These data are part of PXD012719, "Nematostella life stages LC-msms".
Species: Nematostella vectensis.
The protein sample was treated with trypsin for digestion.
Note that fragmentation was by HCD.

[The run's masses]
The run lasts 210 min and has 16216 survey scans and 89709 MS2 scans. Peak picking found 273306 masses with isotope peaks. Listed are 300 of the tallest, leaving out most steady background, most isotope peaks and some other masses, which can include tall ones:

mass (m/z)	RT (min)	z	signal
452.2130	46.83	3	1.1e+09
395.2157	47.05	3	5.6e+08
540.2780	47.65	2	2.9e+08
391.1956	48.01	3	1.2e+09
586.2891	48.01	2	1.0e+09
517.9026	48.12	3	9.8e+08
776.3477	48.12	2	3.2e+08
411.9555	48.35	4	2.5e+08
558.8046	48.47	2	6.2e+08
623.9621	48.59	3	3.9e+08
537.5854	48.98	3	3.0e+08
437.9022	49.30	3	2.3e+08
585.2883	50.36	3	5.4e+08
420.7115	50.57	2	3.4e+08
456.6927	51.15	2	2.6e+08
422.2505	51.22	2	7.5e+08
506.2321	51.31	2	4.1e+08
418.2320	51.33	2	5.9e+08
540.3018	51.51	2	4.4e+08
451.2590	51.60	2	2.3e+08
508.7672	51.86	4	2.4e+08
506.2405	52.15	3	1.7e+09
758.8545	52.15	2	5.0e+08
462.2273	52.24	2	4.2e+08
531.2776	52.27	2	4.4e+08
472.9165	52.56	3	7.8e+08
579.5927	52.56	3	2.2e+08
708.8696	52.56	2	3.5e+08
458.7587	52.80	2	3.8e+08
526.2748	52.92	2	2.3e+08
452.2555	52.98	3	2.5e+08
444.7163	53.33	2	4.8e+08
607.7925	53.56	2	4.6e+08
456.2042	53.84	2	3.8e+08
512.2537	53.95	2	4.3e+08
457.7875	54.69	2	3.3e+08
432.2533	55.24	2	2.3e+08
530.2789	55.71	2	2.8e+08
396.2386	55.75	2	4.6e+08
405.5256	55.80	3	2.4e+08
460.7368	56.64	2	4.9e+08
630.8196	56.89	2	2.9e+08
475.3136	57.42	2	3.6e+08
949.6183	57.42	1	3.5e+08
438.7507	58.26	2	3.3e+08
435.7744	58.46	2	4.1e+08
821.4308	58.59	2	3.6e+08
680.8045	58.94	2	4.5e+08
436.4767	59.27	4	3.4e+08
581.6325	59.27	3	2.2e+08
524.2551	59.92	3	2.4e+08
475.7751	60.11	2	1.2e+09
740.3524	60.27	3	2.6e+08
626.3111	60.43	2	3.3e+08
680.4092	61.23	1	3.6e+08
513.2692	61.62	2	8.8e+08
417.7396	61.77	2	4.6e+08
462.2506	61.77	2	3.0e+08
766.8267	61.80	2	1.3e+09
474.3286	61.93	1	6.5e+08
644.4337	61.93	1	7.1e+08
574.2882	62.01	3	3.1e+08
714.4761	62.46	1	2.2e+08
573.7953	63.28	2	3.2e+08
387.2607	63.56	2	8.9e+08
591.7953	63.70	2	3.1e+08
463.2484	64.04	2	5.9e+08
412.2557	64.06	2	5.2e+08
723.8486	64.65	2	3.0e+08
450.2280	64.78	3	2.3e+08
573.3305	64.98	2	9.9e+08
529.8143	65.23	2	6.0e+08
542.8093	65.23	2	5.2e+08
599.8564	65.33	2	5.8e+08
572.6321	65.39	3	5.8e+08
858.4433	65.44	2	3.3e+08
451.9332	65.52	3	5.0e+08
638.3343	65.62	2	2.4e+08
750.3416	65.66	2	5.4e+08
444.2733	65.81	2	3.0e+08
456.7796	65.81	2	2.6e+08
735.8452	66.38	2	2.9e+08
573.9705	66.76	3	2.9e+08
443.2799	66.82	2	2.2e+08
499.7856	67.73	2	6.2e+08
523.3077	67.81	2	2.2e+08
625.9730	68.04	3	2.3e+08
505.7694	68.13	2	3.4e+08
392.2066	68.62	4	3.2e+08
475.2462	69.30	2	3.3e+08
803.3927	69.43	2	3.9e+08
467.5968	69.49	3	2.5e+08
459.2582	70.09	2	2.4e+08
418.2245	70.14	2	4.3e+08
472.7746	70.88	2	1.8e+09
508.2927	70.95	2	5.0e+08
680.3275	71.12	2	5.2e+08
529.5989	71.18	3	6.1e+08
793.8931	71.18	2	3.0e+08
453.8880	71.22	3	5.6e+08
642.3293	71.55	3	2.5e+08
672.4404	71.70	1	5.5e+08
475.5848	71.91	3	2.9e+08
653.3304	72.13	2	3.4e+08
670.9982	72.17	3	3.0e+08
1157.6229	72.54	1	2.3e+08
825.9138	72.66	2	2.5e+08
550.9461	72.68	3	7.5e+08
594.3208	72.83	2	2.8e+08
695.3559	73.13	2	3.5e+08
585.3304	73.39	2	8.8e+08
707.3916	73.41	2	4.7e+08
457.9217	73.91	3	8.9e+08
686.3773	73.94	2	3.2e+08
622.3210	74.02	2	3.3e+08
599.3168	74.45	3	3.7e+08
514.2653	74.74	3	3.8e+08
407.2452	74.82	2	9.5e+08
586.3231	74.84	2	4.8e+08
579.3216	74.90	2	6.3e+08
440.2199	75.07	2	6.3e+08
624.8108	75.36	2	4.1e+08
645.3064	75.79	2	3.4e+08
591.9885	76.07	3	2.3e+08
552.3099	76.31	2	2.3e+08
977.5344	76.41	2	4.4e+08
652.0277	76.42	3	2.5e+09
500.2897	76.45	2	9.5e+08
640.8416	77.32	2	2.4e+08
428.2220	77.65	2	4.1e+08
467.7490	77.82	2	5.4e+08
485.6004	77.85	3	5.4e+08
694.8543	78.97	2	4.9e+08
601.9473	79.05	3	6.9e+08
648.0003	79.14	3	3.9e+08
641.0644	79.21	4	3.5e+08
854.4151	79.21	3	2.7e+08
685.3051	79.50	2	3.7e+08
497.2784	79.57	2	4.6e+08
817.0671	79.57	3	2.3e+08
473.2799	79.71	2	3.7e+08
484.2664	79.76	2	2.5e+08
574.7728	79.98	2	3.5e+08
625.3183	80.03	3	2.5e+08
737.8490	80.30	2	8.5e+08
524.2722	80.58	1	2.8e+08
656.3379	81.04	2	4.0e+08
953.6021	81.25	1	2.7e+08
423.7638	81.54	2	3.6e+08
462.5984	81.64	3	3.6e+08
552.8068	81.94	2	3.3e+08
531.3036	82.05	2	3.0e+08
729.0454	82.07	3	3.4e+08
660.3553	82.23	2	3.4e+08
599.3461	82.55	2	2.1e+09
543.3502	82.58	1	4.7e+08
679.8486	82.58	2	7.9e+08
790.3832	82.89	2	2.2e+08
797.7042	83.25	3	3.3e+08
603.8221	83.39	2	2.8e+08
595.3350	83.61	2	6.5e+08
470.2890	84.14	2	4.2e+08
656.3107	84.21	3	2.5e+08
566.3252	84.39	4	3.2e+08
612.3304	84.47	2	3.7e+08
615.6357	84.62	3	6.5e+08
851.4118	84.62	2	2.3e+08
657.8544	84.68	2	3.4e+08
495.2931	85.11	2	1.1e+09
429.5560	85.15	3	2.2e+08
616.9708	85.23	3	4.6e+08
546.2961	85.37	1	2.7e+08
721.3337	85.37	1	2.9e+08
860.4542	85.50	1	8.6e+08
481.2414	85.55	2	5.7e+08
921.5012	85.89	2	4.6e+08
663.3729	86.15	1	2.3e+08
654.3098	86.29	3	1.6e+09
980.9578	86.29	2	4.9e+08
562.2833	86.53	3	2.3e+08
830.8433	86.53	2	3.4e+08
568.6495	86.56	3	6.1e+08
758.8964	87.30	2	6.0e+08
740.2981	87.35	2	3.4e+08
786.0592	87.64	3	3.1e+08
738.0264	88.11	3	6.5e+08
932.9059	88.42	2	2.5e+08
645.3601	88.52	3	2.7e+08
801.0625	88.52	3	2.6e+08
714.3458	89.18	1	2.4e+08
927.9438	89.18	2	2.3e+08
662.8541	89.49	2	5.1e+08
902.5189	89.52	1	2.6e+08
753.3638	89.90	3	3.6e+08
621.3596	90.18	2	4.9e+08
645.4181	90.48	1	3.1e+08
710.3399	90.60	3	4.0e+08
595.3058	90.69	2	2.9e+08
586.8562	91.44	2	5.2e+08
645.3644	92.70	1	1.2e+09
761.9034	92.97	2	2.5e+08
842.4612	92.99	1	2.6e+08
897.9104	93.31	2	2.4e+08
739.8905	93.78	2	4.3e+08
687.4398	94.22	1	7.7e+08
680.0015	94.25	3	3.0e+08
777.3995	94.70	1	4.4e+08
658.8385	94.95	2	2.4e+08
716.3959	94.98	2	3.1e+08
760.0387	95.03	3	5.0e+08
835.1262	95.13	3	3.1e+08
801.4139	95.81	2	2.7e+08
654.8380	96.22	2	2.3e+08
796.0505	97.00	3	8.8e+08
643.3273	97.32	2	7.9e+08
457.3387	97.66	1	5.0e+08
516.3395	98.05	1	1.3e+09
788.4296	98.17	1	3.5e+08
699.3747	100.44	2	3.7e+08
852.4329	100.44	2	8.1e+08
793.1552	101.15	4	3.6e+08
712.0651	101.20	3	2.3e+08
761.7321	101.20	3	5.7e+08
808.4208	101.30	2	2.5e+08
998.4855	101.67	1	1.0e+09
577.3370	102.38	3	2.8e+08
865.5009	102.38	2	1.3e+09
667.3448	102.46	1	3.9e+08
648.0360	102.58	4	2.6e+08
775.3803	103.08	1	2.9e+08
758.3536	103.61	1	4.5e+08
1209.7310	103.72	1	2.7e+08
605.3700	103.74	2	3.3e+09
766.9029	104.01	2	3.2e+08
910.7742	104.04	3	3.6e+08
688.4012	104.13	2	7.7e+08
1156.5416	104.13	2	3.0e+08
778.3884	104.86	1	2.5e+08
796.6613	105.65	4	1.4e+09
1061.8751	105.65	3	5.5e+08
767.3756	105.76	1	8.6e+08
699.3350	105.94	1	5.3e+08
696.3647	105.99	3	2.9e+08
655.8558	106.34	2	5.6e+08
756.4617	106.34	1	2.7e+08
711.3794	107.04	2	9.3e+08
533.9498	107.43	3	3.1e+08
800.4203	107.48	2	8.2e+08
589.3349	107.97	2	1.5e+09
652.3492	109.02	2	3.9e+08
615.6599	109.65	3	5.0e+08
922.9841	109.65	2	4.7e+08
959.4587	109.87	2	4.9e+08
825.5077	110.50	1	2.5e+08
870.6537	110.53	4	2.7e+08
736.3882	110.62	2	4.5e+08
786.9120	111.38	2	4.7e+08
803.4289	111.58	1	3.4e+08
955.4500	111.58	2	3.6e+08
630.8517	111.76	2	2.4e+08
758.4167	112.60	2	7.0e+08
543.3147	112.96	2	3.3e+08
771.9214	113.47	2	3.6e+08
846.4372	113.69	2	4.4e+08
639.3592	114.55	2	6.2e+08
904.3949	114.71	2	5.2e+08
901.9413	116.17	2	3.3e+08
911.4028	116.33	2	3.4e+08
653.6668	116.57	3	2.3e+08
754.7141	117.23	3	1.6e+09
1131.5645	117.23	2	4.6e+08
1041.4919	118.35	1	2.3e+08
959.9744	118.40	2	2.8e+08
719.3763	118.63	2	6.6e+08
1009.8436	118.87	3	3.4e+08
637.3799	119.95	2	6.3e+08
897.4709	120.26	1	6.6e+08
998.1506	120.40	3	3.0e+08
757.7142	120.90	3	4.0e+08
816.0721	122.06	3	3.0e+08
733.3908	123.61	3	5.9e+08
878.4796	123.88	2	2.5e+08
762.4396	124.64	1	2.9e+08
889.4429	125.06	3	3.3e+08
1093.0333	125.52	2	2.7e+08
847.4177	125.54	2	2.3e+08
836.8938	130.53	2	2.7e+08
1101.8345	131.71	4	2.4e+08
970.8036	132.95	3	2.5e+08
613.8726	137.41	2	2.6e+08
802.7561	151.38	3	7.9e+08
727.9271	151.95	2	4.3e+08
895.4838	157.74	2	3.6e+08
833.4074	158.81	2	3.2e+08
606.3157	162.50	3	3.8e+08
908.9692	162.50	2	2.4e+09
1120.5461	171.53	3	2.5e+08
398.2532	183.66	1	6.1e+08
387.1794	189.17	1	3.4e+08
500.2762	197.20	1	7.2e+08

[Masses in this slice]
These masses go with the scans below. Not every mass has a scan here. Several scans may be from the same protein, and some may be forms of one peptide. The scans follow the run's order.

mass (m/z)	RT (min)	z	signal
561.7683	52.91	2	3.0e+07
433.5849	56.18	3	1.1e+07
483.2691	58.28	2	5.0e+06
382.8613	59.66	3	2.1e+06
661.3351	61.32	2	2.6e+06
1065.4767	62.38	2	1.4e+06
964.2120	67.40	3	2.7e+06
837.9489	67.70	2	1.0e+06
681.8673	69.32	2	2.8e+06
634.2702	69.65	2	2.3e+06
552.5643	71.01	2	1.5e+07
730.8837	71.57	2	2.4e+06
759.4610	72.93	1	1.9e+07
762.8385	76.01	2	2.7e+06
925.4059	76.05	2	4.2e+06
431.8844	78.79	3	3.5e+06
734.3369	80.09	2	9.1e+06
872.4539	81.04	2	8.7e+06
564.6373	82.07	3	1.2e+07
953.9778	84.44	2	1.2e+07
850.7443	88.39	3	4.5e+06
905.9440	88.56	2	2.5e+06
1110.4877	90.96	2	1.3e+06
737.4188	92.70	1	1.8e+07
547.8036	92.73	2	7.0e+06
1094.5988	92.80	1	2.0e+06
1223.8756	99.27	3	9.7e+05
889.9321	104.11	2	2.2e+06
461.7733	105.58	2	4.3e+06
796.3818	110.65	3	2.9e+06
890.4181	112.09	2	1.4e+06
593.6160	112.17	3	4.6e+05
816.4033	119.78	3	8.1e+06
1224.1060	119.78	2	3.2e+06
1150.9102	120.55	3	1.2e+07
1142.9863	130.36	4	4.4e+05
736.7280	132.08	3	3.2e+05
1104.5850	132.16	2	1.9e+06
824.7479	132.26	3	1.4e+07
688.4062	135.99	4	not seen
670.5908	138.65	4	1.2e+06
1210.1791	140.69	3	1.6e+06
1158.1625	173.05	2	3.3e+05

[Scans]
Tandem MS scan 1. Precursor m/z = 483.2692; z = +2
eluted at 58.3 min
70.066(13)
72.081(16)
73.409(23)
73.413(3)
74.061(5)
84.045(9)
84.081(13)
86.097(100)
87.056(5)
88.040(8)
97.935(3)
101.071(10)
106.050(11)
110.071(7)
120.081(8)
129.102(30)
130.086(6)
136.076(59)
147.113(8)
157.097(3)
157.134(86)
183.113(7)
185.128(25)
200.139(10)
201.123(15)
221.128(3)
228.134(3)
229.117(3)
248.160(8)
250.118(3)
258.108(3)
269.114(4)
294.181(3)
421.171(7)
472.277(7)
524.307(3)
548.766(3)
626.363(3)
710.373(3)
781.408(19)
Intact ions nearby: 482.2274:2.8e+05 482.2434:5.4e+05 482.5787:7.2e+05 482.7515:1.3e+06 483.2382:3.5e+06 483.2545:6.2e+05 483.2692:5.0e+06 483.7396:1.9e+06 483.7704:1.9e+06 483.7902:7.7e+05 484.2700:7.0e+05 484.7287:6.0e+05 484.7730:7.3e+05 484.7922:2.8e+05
Fragment ions:
mz,ion
86.097,imm L/I
157.134,a2
136.076,imm Y
129.102,y1-H2O
185.128,b2
781.408,y7
84.081,imm K-NH3
88.040,imm D
147.113,y1
248.160,y2
421.171,int. AADY
130.086,y1-NH3
74.061,imm T
710.373,y6
524.307,y4
258.108,int. AAD
Proposed peptides: {"AIAADYITK": "very high"}

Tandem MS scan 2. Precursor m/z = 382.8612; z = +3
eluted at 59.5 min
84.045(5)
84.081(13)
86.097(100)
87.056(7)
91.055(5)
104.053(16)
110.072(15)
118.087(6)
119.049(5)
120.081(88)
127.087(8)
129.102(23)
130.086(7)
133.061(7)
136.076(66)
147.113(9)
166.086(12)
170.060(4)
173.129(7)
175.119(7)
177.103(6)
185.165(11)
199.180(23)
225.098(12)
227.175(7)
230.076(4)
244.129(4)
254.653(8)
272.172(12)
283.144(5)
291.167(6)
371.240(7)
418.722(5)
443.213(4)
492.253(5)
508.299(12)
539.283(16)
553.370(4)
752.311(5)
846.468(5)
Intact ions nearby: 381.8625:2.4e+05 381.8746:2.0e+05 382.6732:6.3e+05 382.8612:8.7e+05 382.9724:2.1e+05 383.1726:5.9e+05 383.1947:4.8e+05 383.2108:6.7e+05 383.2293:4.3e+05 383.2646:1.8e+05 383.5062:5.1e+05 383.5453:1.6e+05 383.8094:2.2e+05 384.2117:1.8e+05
Fragment ions:
mz,ion
120.081,imm F
136.076,imm Y
110.072,imm H
272.172,y2
508.299,y4
254.653,y4^2+
87.056,imm N
175.119,y1
371.240,y3
492.253,y8^2+
283.144,a2
418.722,y7^2+
230.076,int. DN
Proposed peptides: {"YFDNVHVPR": "high"}

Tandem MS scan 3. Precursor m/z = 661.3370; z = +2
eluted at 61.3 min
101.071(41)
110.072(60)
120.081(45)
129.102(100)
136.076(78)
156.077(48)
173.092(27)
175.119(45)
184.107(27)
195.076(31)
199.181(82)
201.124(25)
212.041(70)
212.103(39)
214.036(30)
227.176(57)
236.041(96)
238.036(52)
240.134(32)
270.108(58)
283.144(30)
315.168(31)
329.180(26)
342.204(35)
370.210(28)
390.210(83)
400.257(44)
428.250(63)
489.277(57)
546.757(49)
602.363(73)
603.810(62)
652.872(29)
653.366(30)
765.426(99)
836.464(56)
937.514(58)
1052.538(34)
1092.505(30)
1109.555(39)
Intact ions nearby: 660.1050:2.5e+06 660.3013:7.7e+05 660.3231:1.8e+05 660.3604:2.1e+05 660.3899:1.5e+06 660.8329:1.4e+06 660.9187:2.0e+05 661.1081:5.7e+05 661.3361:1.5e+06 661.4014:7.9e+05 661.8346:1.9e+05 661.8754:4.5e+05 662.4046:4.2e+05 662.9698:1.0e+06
Fragment ions:
mz,ion
765.426,y6
390.210,y3
136.076,imm Y
602.363,y5
428.250,int. LVSQ
603.810,y11^2+
270.108,int. PGD
937.514,y8
489.277,y4
836.464,y7
175.119,y1
101.071,imm Q
1109.555,y10
212.103,b2
1052.538,y9
195.076,b2-NH3
315.168,int. VSQ
184.107,a2
Proposed peptides: {"NPGDTAYLVSQR picked at isotope +1": "high"}

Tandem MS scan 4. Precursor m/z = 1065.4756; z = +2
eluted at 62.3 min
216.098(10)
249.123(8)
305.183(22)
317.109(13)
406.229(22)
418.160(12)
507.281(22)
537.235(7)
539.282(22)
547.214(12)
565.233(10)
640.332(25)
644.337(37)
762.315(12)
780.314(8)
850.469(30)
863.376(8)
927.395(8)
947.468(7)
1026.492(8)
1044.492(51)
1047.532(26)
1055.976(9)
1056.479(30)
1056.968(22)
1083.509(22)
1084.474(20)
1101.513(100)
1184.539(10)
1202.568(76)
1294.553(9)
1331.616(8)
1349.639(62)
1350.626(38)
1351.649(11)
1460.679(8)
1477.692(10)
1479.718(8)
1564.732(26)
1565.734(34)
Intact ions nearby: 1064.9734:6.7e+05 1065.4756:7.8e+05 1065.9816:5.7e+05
Fragment ions:
mz,ion
1101.513,y11
1202.568,y12
1349.639,y13
1044.492,y10
644.337,y6
1565.734,y15 13C
1056.479,precursor-NH3^2+
1564.732,y15
305.183,y3
507.281,y5
1083.509,y11-H2O
406.229,y4
1084.474,y11-NH3
317.109,b4
762.315,b8-H2O
418.160,b5
547.214,b6-H2O
565.233,b6
216.098,int. SQ
1184.539,y12-H2O
1477.692,y14
1055.976,precursor-H2O^2+
249.123,int. TF
780.314,b8
1460.679,y14-NH3
1026.492,y10-H2O
1331.616,y13-H2O
927.395,b9
537.235,a6
Proposed peptides: {"GSGDTFSQFTGPSTDHTTGTK picked at isotope +1": "very high"}

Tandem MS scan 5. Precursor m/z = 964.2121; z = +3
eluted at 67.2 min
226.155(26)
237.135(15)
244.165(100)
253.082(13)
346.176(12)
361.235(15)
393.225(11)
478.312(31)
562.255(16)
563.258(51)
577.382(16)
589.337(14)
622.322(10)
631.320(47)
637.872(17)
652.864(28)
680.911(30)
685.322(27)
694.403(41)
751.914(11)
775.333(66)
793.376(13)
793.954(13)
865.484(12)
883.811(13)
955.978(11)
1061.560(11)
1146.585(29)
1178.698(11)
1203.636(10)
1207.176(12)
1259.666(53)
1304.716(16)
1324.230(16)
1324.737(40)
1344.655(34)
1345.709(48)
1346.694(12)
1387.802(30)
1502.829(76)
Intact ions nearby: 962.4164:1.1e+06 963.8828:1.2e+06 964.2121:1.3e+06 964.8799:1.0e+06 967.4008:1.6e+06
Fragment ions: no ion series assigned
Proposed peptides: no peptide assigned

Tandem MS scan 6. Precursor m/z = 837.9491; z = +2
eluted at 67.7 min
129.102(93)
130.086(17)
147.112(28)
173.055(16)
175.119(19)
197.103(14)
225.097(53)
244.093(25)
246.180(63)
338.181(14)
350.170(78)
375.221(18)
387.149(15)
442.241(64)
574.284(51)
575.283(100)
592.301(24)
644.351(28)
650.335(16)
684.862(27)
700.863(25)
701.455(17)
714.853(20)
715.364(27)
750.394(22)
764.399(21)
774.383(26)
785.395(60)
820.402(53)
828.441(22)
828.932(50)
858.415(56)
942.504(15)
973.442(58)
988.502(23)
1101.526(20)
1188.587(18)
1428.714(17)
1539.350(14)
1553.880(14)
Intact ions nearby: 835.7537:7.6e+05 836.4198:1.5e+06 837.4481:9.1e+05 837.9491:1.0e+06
Fragment ions:
mz,ion
129.102,y1-H2O
442.241,b4
246.180,y2
973.442,b9
858.415,b8
828.932,precursor-NH3^2+
147.112,y1
592.301,b11-NH3^2+
828.441,precursor-H2O^2+
764.399,b14^2+
714.853,b13^2+
1101.526,b10
375.221,y3
130.086,y1-NH3
701.455,y6
1428.714,b13
650.335,b12^2+
197.103,b2-NH3
Proposed peptides: {"GRIDGMLDDKVVEVK picked at isotope +1": "very high"}

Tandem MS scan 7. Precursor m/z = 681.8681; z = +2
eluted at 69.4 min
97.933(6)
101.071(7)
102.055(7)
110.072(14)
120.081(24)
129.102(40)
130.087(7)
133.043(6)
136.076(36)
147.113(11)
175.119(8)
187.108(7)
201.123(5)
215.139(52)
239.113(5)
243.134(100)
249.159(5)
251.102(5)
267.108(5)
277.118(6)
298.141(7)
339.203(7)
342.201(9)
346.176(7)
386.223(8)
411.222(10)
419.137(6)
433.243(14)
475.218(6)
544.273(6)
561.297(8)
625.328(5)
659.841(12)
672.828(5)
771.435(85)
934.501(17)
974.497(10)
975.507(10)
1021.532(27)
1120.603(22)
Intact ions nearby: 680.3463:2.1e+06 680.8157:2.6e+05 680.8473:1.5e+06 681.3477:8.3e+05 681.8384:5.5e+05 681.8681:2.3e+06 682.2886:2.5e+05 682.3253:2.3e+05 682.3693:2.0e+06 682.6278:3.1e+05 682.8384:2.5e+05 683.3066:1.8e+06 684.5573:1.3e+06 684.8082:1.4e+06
Fragment ions:
mz,ion
243.134,b2
771.435,y7
215.139,a2
129.102,y1-H2O
136.076,imm Y
1021.532,y9
1120.603,y10
934.501,y8
433.243,y4
147.113,y1
411.222,b4-H2O
342.201,b3
386.223,y7^2+
561.297,y5
102.055,imm E
187.108,int. VS
339.203,int. PIQ
101.071,imm Q
130.087,y1-NH3
544.273,y5-NH3
625.328,y11^2+
251.102,int. SY
Proposed peptides: {"IEVSYPIQTGQK": "very high"}

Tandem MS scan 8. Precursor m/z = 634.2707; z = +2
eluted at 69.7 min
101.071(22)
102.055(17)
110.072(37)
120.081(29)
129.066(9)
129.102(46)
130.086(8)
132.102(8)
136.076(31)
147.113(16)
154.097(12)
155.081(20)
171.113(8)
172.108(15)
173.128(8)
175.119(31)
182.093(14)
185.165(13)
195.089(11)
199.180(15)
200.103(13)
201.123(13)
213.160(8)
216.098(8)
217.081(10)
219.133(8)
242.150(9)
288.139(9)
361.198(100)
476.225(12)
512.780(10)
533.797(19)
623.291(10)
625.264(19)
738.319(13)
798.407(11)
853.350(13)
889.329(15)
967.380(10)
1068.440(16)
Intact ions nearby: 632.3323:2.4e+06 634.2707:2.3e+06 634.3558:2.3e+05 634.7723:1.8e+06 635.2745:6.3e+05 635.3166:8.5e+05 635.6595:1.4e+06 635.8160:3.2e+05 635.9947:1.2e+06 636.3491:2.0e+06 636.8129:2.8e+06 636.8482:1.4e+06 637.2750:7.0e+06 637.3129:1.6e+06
Fragment ions:
mz,ion
361.198,y2
175.119,y1
120.081,imm F
101.071,a1
625.264,precursor-H2O^2+
1068.440,y8
889.329,b8-H2O
172.108,a2
182.093,b2-H2O
853.350,y6
200.103,b2
738.319,y5
476.225,y3
623.291,y4
967.380,y7
216.098,int. TN
Proposed peptides: {"QATNDDFDWR": "very high"}

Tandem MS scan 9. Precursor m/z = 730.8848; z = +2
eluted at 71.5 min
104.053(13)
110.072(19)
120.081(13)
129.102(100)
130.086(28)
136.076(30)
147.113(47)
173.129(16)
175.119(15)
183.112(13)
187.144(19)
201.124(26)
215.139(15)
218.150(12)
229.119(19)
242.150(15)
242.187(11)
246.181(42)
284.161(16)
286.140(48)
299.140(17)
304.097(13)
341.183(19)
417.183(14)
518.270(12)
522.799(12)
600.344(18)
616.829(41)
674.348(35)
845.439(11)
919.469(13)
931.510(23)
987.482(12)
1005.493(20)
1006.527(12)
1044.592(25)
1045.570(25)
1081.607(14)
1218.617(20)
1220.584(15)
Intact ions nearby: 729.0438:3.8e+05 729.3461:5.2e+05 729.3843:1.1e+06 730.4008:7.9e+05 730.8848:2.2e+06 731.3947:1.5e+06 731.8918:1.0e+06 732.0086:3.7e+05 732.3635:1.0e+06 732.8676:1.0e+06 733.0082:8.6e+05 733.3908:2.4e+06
Fragment ions:
mz,ion
129.102,y1-H2O
286.140,b3
147.113,y1
246.181,y2
616.829,y11^2+
674.348,y12^2+
130.086,y1-NH3
201.124,a2
1044.592,y9
931.510,y8
229.119,b2
417.183,b4
304.097,int. DGM
104.053,imm M
522.799,y9^2+
987.482,b9
Proposed peptides: {"IDGMLDDKVVEVK": "very high"}

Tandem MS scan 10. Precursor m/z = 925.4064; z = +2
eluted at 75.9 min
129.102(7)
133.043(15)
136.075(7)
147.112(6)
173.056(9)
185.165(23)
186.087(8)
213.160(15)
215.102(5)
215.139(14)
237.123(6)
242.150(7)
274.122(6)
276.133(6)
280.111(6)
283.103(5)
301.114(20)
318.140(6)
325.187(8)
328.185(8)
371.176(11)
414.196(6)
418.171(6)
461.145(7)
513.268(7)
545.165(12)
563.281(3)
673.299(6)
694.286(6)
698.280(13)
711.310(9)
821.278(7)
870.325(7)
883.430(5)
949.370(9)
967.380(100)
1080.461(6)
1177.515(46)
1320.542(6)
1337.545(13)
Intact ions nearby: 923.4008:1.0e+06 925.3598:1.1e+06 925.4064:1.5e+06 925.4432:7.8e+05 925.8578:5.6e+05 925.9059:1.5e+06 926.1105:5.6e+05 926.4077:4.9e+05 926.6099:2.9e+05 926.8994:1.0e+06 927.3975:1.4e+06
Fragment ions:
mz,ion
967.380,y8
1177.515,y10
185.165,a2
301.114,int. DGQ
213.160,b2
133.043,imm C(cam)
698.280,y5
1337.545,y11
545.165,int. PGDC[Carbamidomethyl]D
371.176,int. C[Carbamidomethyl]PL
949.370,y8-H2O
173.056,int. DG
328.185,b3
186.087,int. GQ
513.268,b5
129.102,y1-H2O
461.145,int. DGQC[Carbamidomethyl]
870.325,y7
673.299,b6
147.112,y1
1080.461,y9
215.102,int. VD
883.430,b8
Proposed peptides: {"IVDGQC[Carbamidomethyl]PLPGDC[Carbamidomethyl]DFEK": "very high"}

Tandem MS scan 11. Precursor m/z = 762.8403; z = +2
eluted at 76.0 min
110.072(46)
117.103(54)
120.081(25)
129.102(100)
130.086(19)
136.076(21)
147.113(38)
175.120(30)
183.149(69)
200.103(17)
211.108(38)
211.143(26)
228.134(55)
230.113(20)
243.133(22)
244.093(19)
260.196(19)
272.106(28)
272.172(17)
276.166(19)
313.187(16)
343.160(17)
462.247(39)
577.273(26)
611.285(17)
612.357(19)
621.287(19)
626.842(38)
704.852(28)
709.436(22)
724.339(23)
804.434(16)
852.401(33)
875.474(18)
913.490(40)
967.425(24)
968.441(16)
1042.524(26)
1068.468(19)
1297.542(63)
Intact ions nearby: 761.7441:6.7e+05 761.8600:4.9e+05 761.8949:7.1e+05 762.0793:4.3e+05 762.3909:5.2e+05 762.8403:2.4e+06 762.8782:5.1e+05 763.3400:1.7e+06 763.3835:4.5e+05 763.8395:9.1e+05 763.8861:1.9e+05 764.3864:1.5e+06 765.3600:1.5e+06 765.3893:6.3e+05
Fragment ions:
mz,ion
1297.542,y10
228.134,b2
462.247,y3
211.108,b2-NH3
852.401,y6
175.120,y1
577.273,y4
120.081,imm F
967.425,y7
724.339,y5
1068.468,y8
276.166,y2
343.160,b3
Proposed peptides: {"VQDNTDQFDWTR": "very high"}

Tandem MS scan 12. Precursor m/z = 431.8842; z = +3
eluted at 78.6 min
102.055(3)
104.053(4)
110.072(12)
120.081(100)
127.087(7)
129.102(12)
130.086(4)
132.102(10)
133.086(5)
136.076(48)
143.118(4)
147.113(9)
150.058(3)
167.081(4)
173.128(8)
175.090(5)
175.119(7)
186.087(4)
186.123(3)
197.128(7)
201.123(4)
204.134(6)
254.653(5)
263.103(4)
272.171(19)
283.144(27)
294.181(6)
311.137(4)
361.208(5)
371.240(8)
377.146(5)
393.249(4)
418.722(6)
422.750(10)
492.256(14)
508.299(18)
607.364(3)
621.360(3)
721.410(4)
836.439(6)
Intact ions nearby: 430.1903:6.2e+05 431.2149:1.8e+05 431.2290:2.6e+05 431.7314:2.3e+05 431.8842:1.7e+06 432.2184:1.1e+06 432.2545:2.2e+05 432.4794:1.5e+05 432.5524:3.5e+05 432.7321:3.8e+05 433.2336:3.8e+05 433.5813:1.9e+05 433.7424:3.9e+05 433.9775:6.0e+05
Against scan 2, the neutral mass is about 147.07 Da heavier. The peaks in common include that scan's y1, y2, y3, y4, y4^2+, y7^2+ and y8^2+.
Fragment ions:
mz,ion
120.081,imm F
136.076,imm Y
283.144,a2
272.171,y2
508.299,y4
492.256,y8^2+
110.072,imm H
371.240,y3
175.119,y1
197.128,int. VP
836.439,y7
418.722,y7^2+
377.146,int. FDN
254.653,y4^2+
361.208,y6^2+
721.410,y6
311.137,b2
263.103,int. FD
607.364,y5
186.123,y3^2+
Proposed peptides: {"FYFDNVHVPR": "very high"}

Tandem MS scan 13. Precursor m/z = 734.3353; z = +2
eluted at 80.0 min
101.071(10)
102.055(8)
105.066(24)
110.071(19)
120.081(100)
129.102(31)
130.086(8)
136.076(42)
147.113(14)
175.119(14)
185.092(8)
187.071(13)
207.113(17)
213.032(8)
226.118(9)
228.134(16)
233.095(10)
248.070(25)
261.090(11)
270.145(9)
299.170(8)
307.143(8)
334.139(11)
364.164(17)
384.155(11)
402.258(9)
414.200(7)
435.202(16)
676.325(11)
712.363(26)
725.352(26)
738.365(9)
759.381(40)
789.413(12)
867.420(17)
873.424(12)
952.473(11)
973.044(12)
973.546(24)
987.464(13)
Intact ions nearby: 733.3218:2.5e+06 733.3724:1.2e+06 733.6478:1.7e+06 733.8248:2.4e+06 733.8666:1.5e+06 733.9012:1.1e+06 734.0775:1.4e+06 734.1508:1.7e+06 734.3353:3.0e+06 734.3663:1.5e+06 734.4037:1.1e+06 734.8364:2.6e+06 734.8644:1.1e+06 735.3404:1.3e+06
Fragment ions:
mz,ion
136.076,imm Y
175.119,y1
789.413,y7
676.325,y6
384.155,b3
952.473,y8
102.055,imm E
Proposed peptides: {"GYYMYIETSSPR picked at isotope +1": "high"}

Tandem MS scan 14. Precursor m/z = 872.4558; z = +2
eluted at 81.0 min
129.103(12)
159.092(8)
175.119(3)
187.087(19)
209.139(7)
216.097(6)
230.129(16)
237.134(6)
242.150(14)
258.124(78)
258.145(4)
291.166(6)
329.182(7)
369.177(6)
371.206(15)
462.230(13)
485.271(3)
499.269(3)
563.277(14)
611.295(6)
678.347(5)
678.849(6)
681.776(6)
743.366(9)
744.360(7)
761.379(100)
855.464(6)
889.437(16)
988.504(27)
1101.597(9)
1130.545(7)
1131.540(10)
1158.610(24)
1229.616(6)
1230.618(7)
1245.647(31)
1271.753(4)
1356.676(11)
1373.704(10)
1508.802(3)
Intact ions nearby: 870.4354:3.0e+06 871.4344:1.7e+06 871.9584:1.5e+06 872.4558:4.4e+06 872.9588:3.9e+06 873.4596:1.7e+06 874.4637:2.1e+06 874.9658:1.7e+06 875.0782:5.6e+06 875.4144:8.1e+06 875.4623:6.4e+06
Fragment ions:
mz,ion
761.379,y8
258.124,b2
1245.647,y13
988.504,y10
1158.610,y12
889.437,y9
230.129,a2
371.206,b3
242.150,int. LQ
563.277,y6
462.230,y5
129.103,y1-H2O
1356.676,y14-NH3
1373.704,y14
1101.597,y11
743.366,y8-H2O
159.092,imm W
329.182,int. LQS
291.166,y3
855.464,b8
678.849,y14-H2O^2+ 13C
216.097,int. QS
678.347,y14-H2O^2+
258.145,int. SGL
499.269,b4
Proposed peptides: {"AWLQSGLVQPTTGNSGK": "very high"}

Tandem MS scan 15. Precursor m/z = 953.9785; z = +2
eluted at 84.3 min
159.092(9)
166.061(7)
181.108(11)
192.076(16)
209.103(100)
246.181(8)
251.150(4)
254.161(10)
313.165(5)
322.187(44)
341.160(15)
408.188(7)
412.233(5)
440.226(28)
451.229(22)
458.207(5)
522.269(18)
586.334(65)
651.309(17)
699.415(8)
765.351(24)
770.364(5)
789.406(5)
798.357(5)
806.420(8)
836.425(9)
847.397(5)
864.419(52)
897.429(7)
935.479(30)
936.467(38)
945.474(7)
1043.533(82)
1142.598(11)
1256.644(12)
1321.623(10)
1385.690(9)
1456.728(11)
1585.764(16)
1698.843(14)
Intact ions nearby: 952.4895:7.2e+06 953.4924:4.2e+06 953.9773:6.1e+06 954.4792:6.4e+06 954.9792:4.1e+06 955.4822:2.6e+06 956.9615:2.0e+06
Fragment ions:
mz,ion
209.103,b2
1043.533,y9
586.334,y5
864.419,b8
322.187,b3
440.226,int. PGWV
765.351,b7
451.229,b4
522.269,b5
651.309,b6
1585.764,y14
341.160,int. PGW
1698.843,y15
1256.644,y11
1456.728,y13
181.108,a2
1142.598,y10
1321.623,b12
1385.690,y12
836.425,a8
159.092,imm W
246.181,y2
699.415,y6
458.207,int. PSC[Carbamidomethyl]L
847.397,b8-NH3
251.150,int. HI
Proposed peptides: {"AHIEAENVPSC[Carbamidomethyl]LPGWVK": "very high"}

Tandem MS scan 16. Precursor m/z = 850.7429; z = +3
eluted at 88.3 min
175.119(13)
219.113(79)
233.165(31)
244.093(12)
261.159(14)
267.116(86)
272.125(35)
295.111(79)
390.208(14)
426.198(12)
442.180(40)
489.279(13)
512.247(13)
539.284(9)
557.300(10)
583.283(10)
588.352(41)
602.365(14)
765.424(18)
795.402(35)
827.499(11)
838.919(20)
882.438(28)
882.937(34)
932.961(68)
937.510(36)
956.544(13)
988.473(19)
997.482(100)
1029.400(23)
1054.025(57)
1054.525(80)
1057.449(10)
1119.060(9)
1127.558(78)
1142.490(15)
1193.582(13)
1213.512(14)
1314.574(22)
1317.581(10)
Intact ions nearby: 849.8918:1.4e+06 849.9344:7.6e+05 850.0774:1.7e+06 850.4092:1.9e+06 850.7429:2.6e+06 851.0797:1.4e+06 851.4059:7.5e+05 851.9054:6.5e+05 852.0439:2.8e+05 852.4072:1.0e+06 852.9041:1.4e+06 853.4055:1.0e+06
Fragment ions:
mz,ion
997.482,y18^2+
267.116,a2
1054.525,y19^2+ 13C
295.111,b2
1127.558,y20^2+
932.961,y17^2+
1054.025,y19^2+
442.180,b3
937.510,y8
272.125,int. SSP
795.402,y14^2+
882.937,y16^2+ 13C
233.165,int. FI-CO
882.438,y16^2+
838.919,y15^2+
988.473,y18-H2O^2+
765.424,y6
390.208,y3
261.159,int. FI
602.365,y5
175.119,y1
489.279,y4
Proposed peptides: {"YMFIETSSPRNP[Oxidation]GDTAYLVSQR picked at isotope +2": "high", "YMFIETSSP[Oxidation]RNPGDTAYLVSQR picked at isotope +2": "very low"}
The peaks do not settle the modification site.

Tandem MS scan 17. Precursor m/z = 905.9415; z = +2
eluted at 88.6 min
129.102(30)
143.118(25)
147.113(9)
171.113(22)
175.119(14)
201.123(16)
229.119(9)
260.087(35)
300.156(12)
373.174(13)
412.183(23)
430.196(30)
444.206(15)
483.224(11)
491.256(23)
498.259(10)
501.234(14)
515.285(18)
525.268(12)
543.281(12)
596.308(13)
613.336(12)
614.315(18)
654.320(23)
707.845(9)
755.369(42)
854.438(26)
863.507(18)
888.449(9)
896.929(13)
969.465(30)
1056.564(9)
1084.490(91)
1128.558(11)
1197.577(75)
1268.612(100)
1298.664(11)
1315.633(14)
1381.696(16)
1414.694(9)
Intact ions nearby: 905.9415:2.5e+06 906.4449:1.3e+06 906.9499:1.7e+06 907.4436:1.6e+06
Fragment ions:
mz,ion
1268.612,y11
1084.490,y9
1197.577,y10
755.369,y6
260.087,int. SGD
430.196,b5
969.465,y8
854.438,y7
143.118,a2
654.320,y5
491.256,y4
412.183,b5-H2O
171.113,b2
515.285,a6
614.315,b7
201.123,int. IS
1381.696,y12
175.119,y1
596.308,b7-H2O
373.174,int. ISGD
300.156,int. DIA
543.281,b6
525.268,b6-H2O
229.119,int. DI
Proposed peptides: {"GISGDIAIDDVTYTNTR": "very high"}

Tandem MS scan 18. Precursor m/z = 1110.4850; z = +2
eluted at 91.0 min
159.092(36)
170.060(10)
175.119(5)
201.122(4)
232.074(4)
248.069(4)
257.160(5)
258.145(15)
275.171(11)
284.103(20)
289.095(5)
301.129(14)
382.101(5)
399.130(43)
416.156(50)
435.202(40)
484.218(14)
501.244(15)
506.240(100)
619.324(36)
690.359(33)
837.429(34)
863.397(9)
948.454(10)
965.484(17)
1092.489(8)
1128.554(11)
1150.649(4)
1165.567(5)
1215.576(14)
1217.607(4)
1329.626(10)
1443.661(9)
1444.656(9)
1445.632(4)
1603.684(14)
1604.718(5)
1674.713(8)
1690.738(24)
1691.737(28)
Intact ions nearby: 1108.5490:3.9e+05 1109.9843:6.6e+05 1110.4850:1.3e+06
Fragment ions:
mz,ion
506.240,y4
416.156,b3
399.130,b3-NH3
435.202,y3
619.324,y5
159.092,imm W
837.429,y7
690.359,y6
1691.737,y14 13C
1690.738,y14
284.103,b2-NH3
965.484,y8
258.145,y2-NH3
1215.576,y10
301.129,b2
1603.684,y13
1128.554,y9
275.171,y2
948.454,y8-NH3
1329.626,y11
1444.656,y12 13C
1443.661,y12
257.160,y2-H2O
289.095,int. C[Carbamidomethyl]Q
248.069,int. SC[Carbamidomethyl]
232.074,int. AC[Carbamidomethyl]
201.122,int. IS
Proposed peptides: {"WNDISC[Carbamidomethyl]NNSYQFAIAC[Carbamidomethyl]QK picked at isotope +1": "very high"}

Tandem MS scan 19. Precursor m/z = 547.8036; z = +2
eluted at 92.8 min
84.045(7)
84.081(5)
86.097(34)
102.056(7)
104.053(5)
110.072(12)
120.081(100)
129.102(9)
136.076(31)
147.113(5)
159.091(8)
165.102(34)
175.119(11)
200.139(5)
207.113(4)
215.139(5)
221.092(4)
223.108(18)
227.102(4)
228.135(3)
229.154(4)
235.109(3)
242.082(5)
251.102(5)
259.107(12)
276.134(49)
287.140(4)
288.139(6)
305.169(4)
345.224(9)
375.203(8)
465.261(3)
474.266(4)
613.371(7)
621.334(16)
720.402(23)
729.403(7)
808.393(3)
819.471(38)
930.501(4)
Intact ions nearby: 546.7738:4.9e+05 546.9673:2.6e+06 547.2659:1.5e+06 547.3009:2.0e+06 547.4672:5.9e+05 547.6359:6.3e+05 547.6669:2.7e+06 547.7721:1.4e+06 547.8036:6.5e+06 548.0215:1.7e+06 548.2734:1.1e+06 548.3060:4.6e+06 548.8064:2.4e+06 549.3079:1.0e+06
Fragment ions:
mz,ion
120.081,imm F
276.134,b2
819.471,y7
86.097,imm L/I
720.402,y6
621.334,b5
259.107,b2-NH3
175.119,y1
345.224,y3
375.203,b3
84.045,imm E-H2O
102.056,imm E
200.139,int. QV-CO
474.266,b4
930.501,y8-NH3
465.261,y8-H2O^2+
228.135,int. QV
Proposed peptides: {"FQVVFEGIR": "very high"}

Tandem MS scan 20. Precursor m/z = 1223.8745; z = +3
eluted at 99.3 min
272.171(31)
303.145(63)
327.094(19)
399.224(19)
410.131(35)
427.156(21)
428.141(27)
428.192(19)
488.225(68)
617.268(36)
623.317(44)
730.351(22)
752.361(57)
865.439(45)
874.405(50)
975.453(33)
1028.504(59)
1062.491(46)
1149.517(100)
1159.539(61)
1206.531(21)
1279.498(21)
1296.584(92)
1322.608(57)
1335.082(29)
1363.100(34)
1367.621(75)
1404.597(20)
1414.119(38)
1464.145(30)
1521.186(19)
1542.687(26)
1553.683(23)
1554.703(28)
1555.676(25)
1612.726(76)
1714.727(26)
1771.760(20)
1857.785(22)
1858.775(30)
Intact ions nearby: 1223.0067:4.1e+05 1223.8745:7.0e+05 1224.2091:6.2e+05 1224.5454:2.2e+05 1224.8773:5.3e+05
Fragment ions:
mz,ion
1612.726,y29^2+
1159.539,y9
1028.504,y8
1322.608,y10
752.361,y6
865.439,y7
623.317,y5
1363.100,y24^2+
272.171,y2
1464.145,y26^2+
428.141,b5-NH3
1542.687,y12
1555.676,y28-NH3^2+
427.156,b5-H2O
1404.597,y25-H2O^2+
399.224,int. TPSL
327.094,b4-NH3
Proposed peptides: {"DNGGTPSLTTGPSTDHTTGTNNGYYMYIETSYPR picked at isotope +1": "low", "DNGGTPSLTTGPSTDHTTGTNN[Deamidated]GYYMYIETSYPR": "very low", "DN[Deamidated]GGTPSLTTGPSTDHTTGTNNGYYMYIETSYPR": "very low"}
Either deamidation, or the instrument picked a heavier isotope.

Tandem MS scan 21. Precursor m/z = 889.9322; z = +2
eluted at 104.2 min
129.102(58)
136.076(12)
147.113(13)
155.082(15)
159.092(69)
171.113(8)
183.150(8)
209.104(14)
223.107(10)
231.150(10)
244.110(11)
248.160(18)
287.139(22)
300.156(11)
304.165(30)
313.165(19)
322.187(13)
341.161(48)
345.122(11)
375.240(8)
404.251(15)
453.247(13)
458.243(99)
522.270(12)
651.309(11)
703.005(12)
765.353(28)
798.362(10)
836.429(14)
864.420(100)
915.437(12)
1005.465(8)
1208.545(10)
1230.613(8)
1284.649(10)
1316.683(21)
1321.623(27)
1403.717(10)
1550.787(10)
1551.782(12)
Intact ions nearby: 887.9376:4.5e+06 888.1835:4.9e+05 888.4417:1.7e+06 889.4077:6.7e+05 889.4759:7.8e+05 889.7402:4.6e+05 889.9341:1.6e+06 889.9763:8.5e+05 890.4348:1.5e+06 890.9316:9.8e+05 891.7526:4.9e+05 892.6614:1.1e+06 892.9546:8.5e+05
Compared with scan 15, this peptide measures about 128.09 Da lighter. The peaks in common include scan 15's b2, b3, b5, b6, b7, b8 and b12. Shifted by that mass: scan 15's y5 to 458.243 (y4 here), y9 to 915.437 (y8 here).
Fragment ions:
mz,ion
864.420,b8
458.243,y4
159.092,imm W
341.161,int. PGW
304.165,y2
765.353,b7
1321.623,b12
155.082,int. PG
209.104,b2
836.429,a8
322.187,b3
915.437,y8
522.270,b5
244.110,int. GW
651.309,b6
345.122,int. PSC[Carbamidomethyl]
1208.545,b11
Proposed peptides: {"AHIEAENVPSC[Carbamidomethyl]LPGWV": "very high"}

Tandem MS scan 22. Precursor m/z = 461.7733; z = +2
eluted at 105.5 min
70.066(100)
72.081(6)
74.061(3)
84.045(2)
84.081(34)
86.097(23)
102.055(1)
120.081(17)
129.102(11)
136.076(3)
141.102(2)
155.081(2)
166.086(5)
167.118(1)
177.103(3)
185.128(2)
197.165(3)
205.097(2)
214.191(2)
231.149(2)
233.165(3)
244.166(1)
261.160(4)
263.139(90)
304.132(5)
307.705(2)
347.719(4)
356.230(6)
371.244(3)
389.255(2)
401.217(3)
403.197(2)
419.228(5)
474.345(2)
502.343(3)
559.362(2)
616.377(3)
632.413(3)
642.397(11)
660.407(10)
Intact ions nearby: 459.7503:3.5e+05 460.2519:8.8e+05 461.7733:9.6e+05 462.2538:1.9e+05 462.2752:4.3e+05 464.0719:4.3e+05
Fragment ions:
mz,ion
70.066,imm P
263.139,y2
84.081,imm K-NH3
86.097,imm L/I
120.081,imm F
642.397,b6-H2O
660.407,b6
419.228,int. FLGT
166.086,y1
261.160,int. LF
233.165,int. LF-CO
632.413,a6
502.343,b4
371.244,b3-H2O
74.061,imm T
474.345,a4
559.362,b5
214.191,a2
389.255,b3
403.197,y4-H2O
Proposed peptides: {"KLFLGTPF": "very high"}

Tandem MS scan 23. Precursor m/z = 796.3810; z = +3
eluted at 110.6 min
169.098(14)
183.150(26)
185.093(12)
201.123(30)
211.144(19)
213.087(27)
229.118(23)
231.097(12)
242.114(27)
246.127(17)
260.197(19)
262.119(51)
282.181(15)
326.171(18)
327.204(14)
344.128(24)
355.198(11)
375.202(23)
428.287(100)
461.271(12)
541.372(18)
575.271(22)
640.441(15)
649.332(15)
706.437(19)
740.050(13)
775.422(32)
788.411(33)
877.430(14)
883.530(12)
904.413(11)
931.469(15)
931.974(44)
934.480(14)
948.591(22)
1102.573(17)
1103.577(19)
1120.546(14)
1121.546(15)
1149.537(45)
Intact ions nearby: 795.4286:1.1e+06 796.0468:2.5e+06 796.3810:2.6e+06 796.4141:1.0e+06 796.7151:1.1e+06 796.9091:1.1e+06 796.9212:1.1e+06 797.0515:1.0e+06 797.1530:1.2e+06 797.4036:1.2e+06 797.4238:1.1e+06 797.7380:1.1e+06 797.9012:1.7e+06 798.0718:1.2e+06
Fragment ions:
mz,ion
428.287,y4
931.974,y16^2+ 13C
213.087,b2-H2O
344.128,b3-H2O
260.197,y2
541.372,y5
931.469,y16^2+
640.441,y6
282.181,int. IPA
1120.546,y19-NH3^2+
231.097,b2
883.530,y8
Proposed peptides: {"ETMYSFDKEGWENEVIPALK picked at isotope +1": "high"}

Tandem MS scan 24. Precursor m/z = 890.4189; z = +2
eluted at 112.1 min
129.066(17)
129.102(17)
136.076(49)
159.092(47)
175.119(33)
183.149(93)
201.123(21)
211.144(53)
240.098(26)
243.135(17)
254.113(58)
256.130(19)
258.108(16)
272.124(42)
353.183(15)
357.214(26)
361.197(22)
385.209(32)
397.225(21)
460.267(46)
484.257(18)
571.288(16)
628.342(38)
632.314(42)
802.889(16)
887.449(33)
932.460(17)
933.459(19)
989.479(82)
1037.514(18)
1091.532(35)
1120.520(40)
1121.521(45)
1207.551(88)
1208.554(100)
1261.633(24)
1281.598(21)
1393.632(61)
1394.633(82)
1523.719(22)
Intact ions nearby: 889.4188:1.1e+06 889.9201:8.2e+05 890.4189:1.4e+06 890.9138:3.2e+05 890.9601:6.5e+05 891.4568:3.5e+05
Fragment ions:
mz,ion
1208.554,y11 13C
183.149,int. PI-CO
1207.551,y11
1394.633,y12 13C
989.479,y9
1393.632,y12
254.113,b3-H2O
211.144,int. PI
159.092,imm W
460.267,y3
1121.521,y10 13C
632.314,y5
272.124,b3
1120.520,y10
175.119,y1
385.209,b4
357.214,a4
361.197,y2
397.225,int. PIW
933.459,y8 13C
484.257,int. SPIW
932.460,y8
571.288,b5
Proposed peptides: {"SSPIWSMGSNVGDVWR picked at isotope +2": "very high"}

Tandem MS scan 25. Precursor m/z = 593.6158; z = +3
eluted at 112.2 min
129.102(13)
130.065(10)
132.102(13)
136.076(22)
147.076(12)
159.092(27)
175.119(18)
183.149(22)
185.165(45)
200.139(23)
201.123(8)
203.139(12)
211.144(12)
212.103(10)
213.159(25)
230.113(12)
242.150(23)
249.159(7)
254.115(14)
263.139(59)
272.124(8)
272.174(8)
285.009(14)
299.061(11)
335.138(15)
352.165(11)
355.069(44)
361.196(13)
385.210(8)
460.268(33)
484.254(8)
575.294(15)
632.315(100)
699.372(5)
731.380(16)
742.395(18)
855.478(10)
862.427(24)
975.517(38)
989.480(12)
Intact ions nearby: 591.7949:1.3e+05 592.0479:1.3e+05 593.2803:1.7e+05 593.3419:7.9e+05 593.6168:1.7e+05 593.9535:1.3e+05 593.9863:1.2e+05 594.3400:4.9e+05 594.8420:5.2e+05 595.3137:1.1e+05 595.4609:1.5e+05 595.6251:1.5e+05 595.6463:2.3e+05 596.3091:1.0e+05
Fragment ions:
mz,ion
632.315,y5
460.268,y3
159.092,imm W
175.119,y1
731.380,y6
575.294,y4
254.115,b3-H2O
361.196,y2
989.480,y9
147.076,a2
484.254,int. SPIW
385.210,b4
272.124,b3
Proposed peptides: {"SSPIWSMGSNVGDVWR picked at isotope +1": "very high"}

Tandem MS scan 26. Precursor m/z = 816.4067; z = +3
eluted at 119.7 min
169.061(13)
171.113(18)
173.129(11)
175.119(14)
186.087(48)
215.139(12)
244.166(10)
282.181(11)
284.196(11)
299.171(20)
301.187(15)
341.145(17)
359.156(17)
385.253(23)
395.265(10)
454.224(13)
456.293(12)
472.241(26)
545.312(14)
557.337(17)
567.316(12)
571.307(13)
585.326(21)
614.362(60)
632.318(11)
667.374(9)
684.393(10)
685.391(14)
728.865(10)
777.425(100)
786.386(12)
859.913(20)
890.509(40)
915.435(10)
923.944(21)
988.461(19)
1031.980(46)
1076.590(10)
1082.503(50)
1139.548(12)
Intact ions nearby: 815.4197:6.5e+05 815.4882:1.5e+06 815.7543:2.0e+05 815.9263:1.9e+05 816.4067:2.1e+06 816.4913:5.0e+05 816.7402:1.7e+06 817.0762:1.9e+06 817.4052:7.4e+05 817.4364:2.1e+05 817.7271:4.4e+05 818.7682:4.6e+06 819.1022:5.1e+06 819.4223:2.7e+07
Fragment ions:
mz,ion
777.425,y7
614.362,y6
186.087,b2
890.509,y8
385.253,y3
299.171,b3
557.337,y5
175.119,y1
169.061,b2-NH3
456.293,y4
282.181,int. API
1076.590,y9
Proposed peptides: {"GQIWSLSGEQGNNWLYGTAPIR": "high"}

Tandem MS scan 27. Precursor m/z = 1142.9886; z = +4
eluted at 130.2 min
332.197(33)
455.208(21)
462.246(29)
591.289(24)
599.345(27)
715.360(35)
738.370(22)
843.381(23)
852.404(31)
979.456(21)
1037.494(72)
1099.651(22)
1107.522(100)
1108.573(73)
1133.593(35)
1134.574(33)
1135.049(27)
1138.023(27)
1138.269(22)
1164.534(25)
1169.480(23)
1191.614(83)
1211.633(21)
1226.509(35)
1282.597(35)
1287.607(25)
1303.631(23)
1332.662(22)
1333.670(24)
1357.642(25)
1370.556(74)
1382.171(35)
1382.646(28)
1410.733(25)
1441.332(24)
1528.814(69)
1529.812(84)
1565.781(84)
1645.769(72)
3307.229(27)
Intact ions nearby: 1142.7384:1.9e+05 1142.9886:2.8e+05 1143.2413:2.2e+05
Fragment ions:
mz,ion
1370.556,y12
1226.509,y10
852.404,y6
462.246,y3
1169.480,y9
Proposed peptides: {"DSQC[Carbamidomethyl]PPQKEC[Carbamidomethyl]SFENFLGQTTPLC[Carbamidomethyl]GWTQGSGSDDQFDWTR picked at isotope +2": "low", "DSQC[Carbamidomethyl]PPQKEC[Carbamidomethyl]SFEN[Deamidated]FLGQTTPLC[Carbamidomethyl]GWTQGSGSDDQFDWTR picked at isotope +1": "very low"}
Either deamidation, or the instrument picked a heavier isotope.

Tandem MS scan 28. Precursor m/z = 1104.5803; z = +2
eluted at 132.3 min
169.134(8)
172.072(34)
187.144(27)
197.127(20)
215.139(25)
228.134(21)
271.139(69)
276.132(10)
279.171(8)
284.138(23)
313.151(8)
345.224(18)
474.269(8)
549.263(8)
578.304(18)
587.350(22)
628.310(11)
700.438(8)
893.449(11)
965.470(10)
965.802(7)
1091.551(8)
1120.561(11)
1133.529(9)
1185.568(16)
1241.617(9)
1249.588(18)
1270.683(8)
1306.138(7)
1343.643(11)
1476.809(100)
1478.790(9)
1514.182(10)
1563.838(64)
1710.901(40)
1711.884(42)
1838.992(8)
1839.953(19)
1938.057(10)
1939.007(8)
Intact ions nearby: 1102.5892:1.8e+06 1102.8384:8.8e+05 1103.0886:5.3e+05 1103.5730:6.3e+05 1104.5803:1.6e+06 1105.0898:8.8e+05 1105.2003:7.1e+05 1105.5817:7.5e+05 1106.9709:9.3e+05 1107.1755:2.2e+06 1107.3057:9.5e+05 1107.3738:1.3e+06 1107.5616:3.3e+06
Fragment ions:
mz,ion
1476.809,y13
271.139,b3
1563.838,y14
1710.901,y15
172.072,b2
587.350,y5
228.134,int. VQ
1249.588,b12-H2O
345.224,y3
628.310,b6-NH3
1938.057,y17
276.132,int. QF
1838.992,y16
700.438,y6
474.269,y4
Proposed peptides: {"NGVVQFSPSSTYQIILEGIR": "high"}

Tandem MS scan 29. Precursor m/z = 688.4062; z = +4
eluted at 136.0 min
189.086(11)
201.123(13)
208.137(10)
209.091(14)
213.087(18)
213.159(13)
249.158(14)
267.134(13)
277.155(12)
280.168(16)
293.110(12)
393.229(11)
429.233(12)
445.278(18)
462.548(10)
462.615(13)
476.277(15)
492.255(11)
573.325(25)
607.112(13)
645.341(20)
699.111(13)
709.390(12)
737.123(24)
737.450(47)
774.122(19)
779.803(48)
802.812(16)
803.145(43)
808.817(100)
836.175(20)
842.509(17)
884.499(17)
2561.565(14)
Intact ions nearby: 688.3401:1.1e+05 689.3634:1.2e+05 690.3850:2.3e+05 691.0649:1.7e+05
Fragment ions: no ion series assigned
Proposed peptides: unidentified

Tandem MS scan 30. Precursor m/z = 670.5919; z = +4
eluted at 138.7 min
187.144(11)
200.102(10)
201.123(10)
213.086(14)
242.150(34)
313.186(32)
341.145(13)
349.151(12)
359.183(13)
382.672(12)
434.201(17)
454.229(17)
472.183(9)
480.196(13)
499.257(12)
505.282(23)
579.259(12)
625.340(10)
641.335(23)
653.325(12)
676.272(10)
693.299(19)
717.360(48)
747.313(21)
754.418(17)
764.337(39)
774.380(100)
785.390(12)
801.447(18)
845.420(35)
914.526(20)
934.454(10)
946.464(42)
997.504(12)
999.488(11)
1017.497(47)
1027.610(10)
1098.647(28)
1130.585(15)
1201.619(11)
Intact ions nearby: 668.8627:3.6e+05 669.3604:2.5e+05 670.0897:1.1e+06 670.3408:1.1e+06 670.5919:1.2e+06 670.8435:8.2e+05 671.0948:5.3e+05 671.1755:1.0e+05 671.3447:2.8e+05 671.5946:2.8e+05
Fragment ions:
mz,ion
641.335,b6
754.418,b7
499.257,b4
997.504,b9
785.390,y13^2+
625.340,y5
Proposed peptides: {"NRLDAAINELLSLSENDWALERH": "high"}

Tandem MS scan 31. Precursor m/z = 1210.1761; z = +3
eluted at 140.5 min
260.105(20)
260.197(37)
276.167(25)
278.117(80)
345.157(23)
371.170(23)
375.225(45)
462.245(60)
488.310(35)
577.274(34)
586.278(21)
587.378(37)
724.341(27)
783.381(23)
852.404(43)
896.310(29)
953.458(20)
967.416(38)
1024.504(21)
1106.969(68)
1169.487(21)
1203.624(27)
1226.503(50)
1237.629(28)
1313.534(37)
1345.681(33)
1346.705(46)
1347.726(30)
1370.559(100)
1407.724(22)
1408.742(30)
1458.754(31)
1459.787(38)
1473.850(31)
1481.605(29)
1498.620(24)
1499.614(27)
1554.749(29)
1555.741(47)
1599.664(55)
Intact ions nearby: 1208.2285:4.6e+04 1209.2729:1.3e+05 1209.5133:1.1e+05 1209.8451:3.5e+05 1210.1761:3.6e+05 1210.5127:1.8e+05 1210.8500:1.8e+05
Fragment ions:
mz,ion
1370.559,y12
1106.969,y19^2+
462.245,y3
1599.664,y14
1226.503,y10
852.404,y6
967.416,y7
1313.534,b11
577.274,y4
1481.605,y13-NH3
724.341,y5
1499.614,y13 13C
276.167,y2
1498.620,y13
345.157,int. GWT
1169.487,y9
Proposed peptides: {"EC[Carbamidomethyl]SFENFLGQTTPLC[Carbamidomethyl]GWTQGSGSDDQFDWTR picked at isotope +2": "low", "EC[Carbamidomethyl]SFEN[Deamidated]FLGQTTPLC[Carbamidomethyl]GWTQGSGSDDQFDWTR picked at isotope +1": "very low", "EC[Carbamidomethyl]SFENFLGQ[Deamidated]TTPLC[Carbamidomethyl]GWTQGSGSDDQFDWTR picked at isotope +1": "very low"}
Either deamidation, or the instrument picked a heavier isotope.

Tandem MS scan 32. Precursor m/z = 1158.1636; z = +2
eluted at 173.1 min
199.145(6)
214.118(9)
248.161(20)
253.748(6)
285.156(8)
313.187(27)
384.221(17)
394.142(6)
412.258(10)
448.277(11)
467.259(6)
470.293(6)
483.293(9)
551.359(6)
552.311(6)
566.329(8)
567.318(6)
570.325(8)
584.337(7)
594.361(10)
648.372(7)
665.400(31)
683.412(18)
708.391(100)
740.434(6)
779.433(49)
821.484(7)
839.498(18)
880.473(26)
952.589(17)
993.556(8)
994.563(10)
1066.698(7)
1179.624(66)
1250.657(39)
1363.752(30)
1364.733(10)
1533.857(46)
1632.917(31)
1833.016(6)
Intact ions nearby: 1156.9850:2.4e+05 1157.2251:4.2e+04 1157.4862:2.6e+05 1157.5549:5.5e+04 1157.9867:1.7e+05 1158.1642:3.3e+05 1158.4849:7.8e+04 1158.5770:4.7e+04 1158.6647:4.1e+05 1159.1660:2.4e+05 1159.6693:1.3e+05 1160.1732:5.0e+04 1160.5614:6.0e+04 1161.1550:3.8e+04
Fragment ions: no ion series assigned
Proposed peptides: none found

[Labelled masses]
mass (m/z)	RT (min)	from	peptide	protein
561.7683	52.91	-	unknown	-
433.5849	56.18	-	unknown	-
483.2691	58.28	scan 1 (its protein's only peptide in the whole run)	AIAADYITK	Dehydrogenase/reductase SDR family member 6 (A7RYX9) (rests on one peptide)
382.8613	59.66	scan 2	YFDNVHVPR	acyl-CoA oxidase (A7SKL5)
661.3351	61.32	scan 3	NPGDTAYLVSQR picked at isotope +1	Uncharacterized protein (A7RL30)
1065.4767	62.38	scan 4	GSGDTFSQFTGPSTDHTTGTK picked at isotope +1	Uncharacterized protein (A7RL30)
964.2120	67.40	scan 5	unknown	-
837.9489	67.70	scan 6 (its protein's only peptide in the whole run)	GRIDGMLDDKVVEVK picked at isotope +1	Uncharacterized protein (A7T108) (rests on one peptide)
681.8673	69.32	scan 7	IEVSYPIQTGQK	Uncharacterized protein (A7RL30)
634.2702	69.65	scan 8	QATNDDFDWR	Uncharacterized protein (A7RL30)
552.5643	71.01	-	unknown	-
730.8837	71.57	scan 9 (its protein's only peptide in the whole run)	IDGMLDDKVVEVK	Uncharacterized protein (A7T108) (rests on one peptide)
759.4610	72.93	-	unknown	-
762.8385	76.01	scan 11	VQDNTDQFDWTR	Uncharacterized protein (A7RL30)
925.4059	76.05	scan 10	IVDGQC[Carbamidomethyl]PLPGDC[Carbamidomethyl]DFEK	Uncharacterized protein (A7RL30)
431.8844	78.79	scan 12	FYFDNVHVPR	acyl-CoA oxidase (A7SKL5)
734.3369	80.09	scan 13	GYYMYIETSSPR picked at isotope +1	Uncharacterized protein (A7RL30)
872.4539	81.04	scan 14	AWLQSGLVQPTTGNSGK	Uncharacterized protein (A7RL30)
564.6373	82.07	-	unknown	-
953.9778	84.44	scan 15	AHIEAENVPSC[Carbamidomethyl]LPGWVK	C-type lectin domain-containing protein (A7T8E0)
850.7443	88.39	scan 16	YMFIETSSPRNP[Oxidation]GDTAYLVSQR picked at isotope +2 (site uncertain)	Uncharacterized protein (A7RL30)
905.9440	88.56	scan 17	GISGDIAIDDVTYTNTR	Uncharacterized protein (A7RL30)
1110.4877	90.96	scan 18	WNDISC[Carbamidomethyl]NNSYQFAIAC[Carbamidomethyl]QK picked at isotope +1	C-type lectin domain-containing protein (A7T8E0)
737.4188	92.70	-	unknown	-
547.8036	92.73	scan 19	FQVVFEGIR	Uncharacterized protein (A7RL30)
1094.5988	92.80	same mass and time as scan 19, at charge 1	FQVVFEGIR	Uncharacterized protein (A7RL30)
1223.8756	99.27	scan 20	DNGGTPSLTTGPSTDHTTGTNNGYYMYIETSYPR picked at isotope +1 (uncertain)	Uncharacterized protein (A7RL30)
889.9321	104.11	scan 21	AHIEAENVPSC[Carbamidomethyl]LPGWV	C-type lectin domain-containing protein (A7T8E0)
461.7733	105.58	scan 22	KLFLGTPF	Uncharacterized protein (A7RL30)
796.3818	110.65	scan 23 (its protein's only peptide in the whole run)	ETMYSFDKEGWENEVIPALK picked at isotope +1	Uncharacterized protein (A7T108) (rests on one peptide)
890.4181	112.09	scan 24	SSPIWSMGSNVGDVWR picked at isotope +2	Uncharacterized protein (A7RL30)
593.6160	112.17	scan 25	SSPIWSMGSNVGDVWR picked at isotope +1	Uncharacterized protein (A7RL30)
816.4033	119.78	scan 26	GQIWSLSGEQGNNWLYGTAPIR	Uncharacterized protein (A7RL30)
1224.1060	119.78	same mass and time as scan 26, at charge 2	GQIWSLSGEQGNNWLYGTAPIR	Uncharacterized protein (A7RL30)
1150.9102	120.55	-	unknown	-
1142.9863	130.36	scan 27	DSQC[Carbamidomethyl]PPQKEC[Carbamidomethyl]SFENFLGQTTPLC[Carbamidomethyl]GWTQGSGSDDQFDWTR picked at isotope +2 (only a guess)	Uncharacterized protein (A7RL30), if the peptide is right
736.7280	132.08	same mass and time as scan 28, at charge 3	NGVVQFSPSSTYQIILEGIR	Uncharacterized protein (A7RL30)
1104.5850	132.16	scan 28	NGVVQFSPSSTYQIILEGIR	Uncharacterized protein (A7RL30)
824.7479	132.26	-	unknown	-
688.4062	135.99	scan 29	unknown	-
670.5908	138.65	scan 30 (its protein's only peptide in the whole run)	NRLDAAINELLSLSENDWALERH	Next to BRCA1 gene 1 protein (A7S1C1) (rests on one peptide)
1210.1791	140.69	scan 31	EC[Carbamidomethyl]SFENFLGQTTPLC[Carbamidomethyl]GWTQGSGSDDQFDWTR picked at isotope +2 (uncertain)	Uncharacterized protein (A7RL30)
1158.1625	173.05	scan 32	unknown	-

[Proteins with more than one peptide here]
- Scans 2 and 12: 2 peptides of acyl-CoA oxidase (NEMVEDRAFT_v1g60573, A7SKL5). These scans cover residues 186-195 of its 400 residues.
- Scans 3, 4, 7, 8, 10, 11, 13, 14, 16, 17, 19, 20, 22, 24, 25, 26, 28 and 31: 17 peptides of Uncharacterized protein (NEMVEDRAFT_v1g198667, A7RL30). These scans cover residues 2184-2191, 2357-2378, 2573-2581, 2748-2763, 2835-2855, 3001-3010, 3365-3386, 3523-3534, 3631-3650, 3675-3705, 3728-3739, 3834-3849, 3895-3906, 3989-4005, 4091-4107 and 4216-4249 of its 4465 residues. Scan 27 may belong here too.
- Scans 6, 9 and 23: 3 peptides of Uncharacterized protein (NEMVEDRAFT_v1g248429, A7T108). These scans cover residues 228-242 and 282-301 of its 383 residues.
- Scans 15, 18 and 21: 3 peptides of C-type lectin domain-containing protein (NEMVEDRAFT_v1g223756, A7T8E0). These scans cover residues 58-74 and 184-201 of its 204 residues.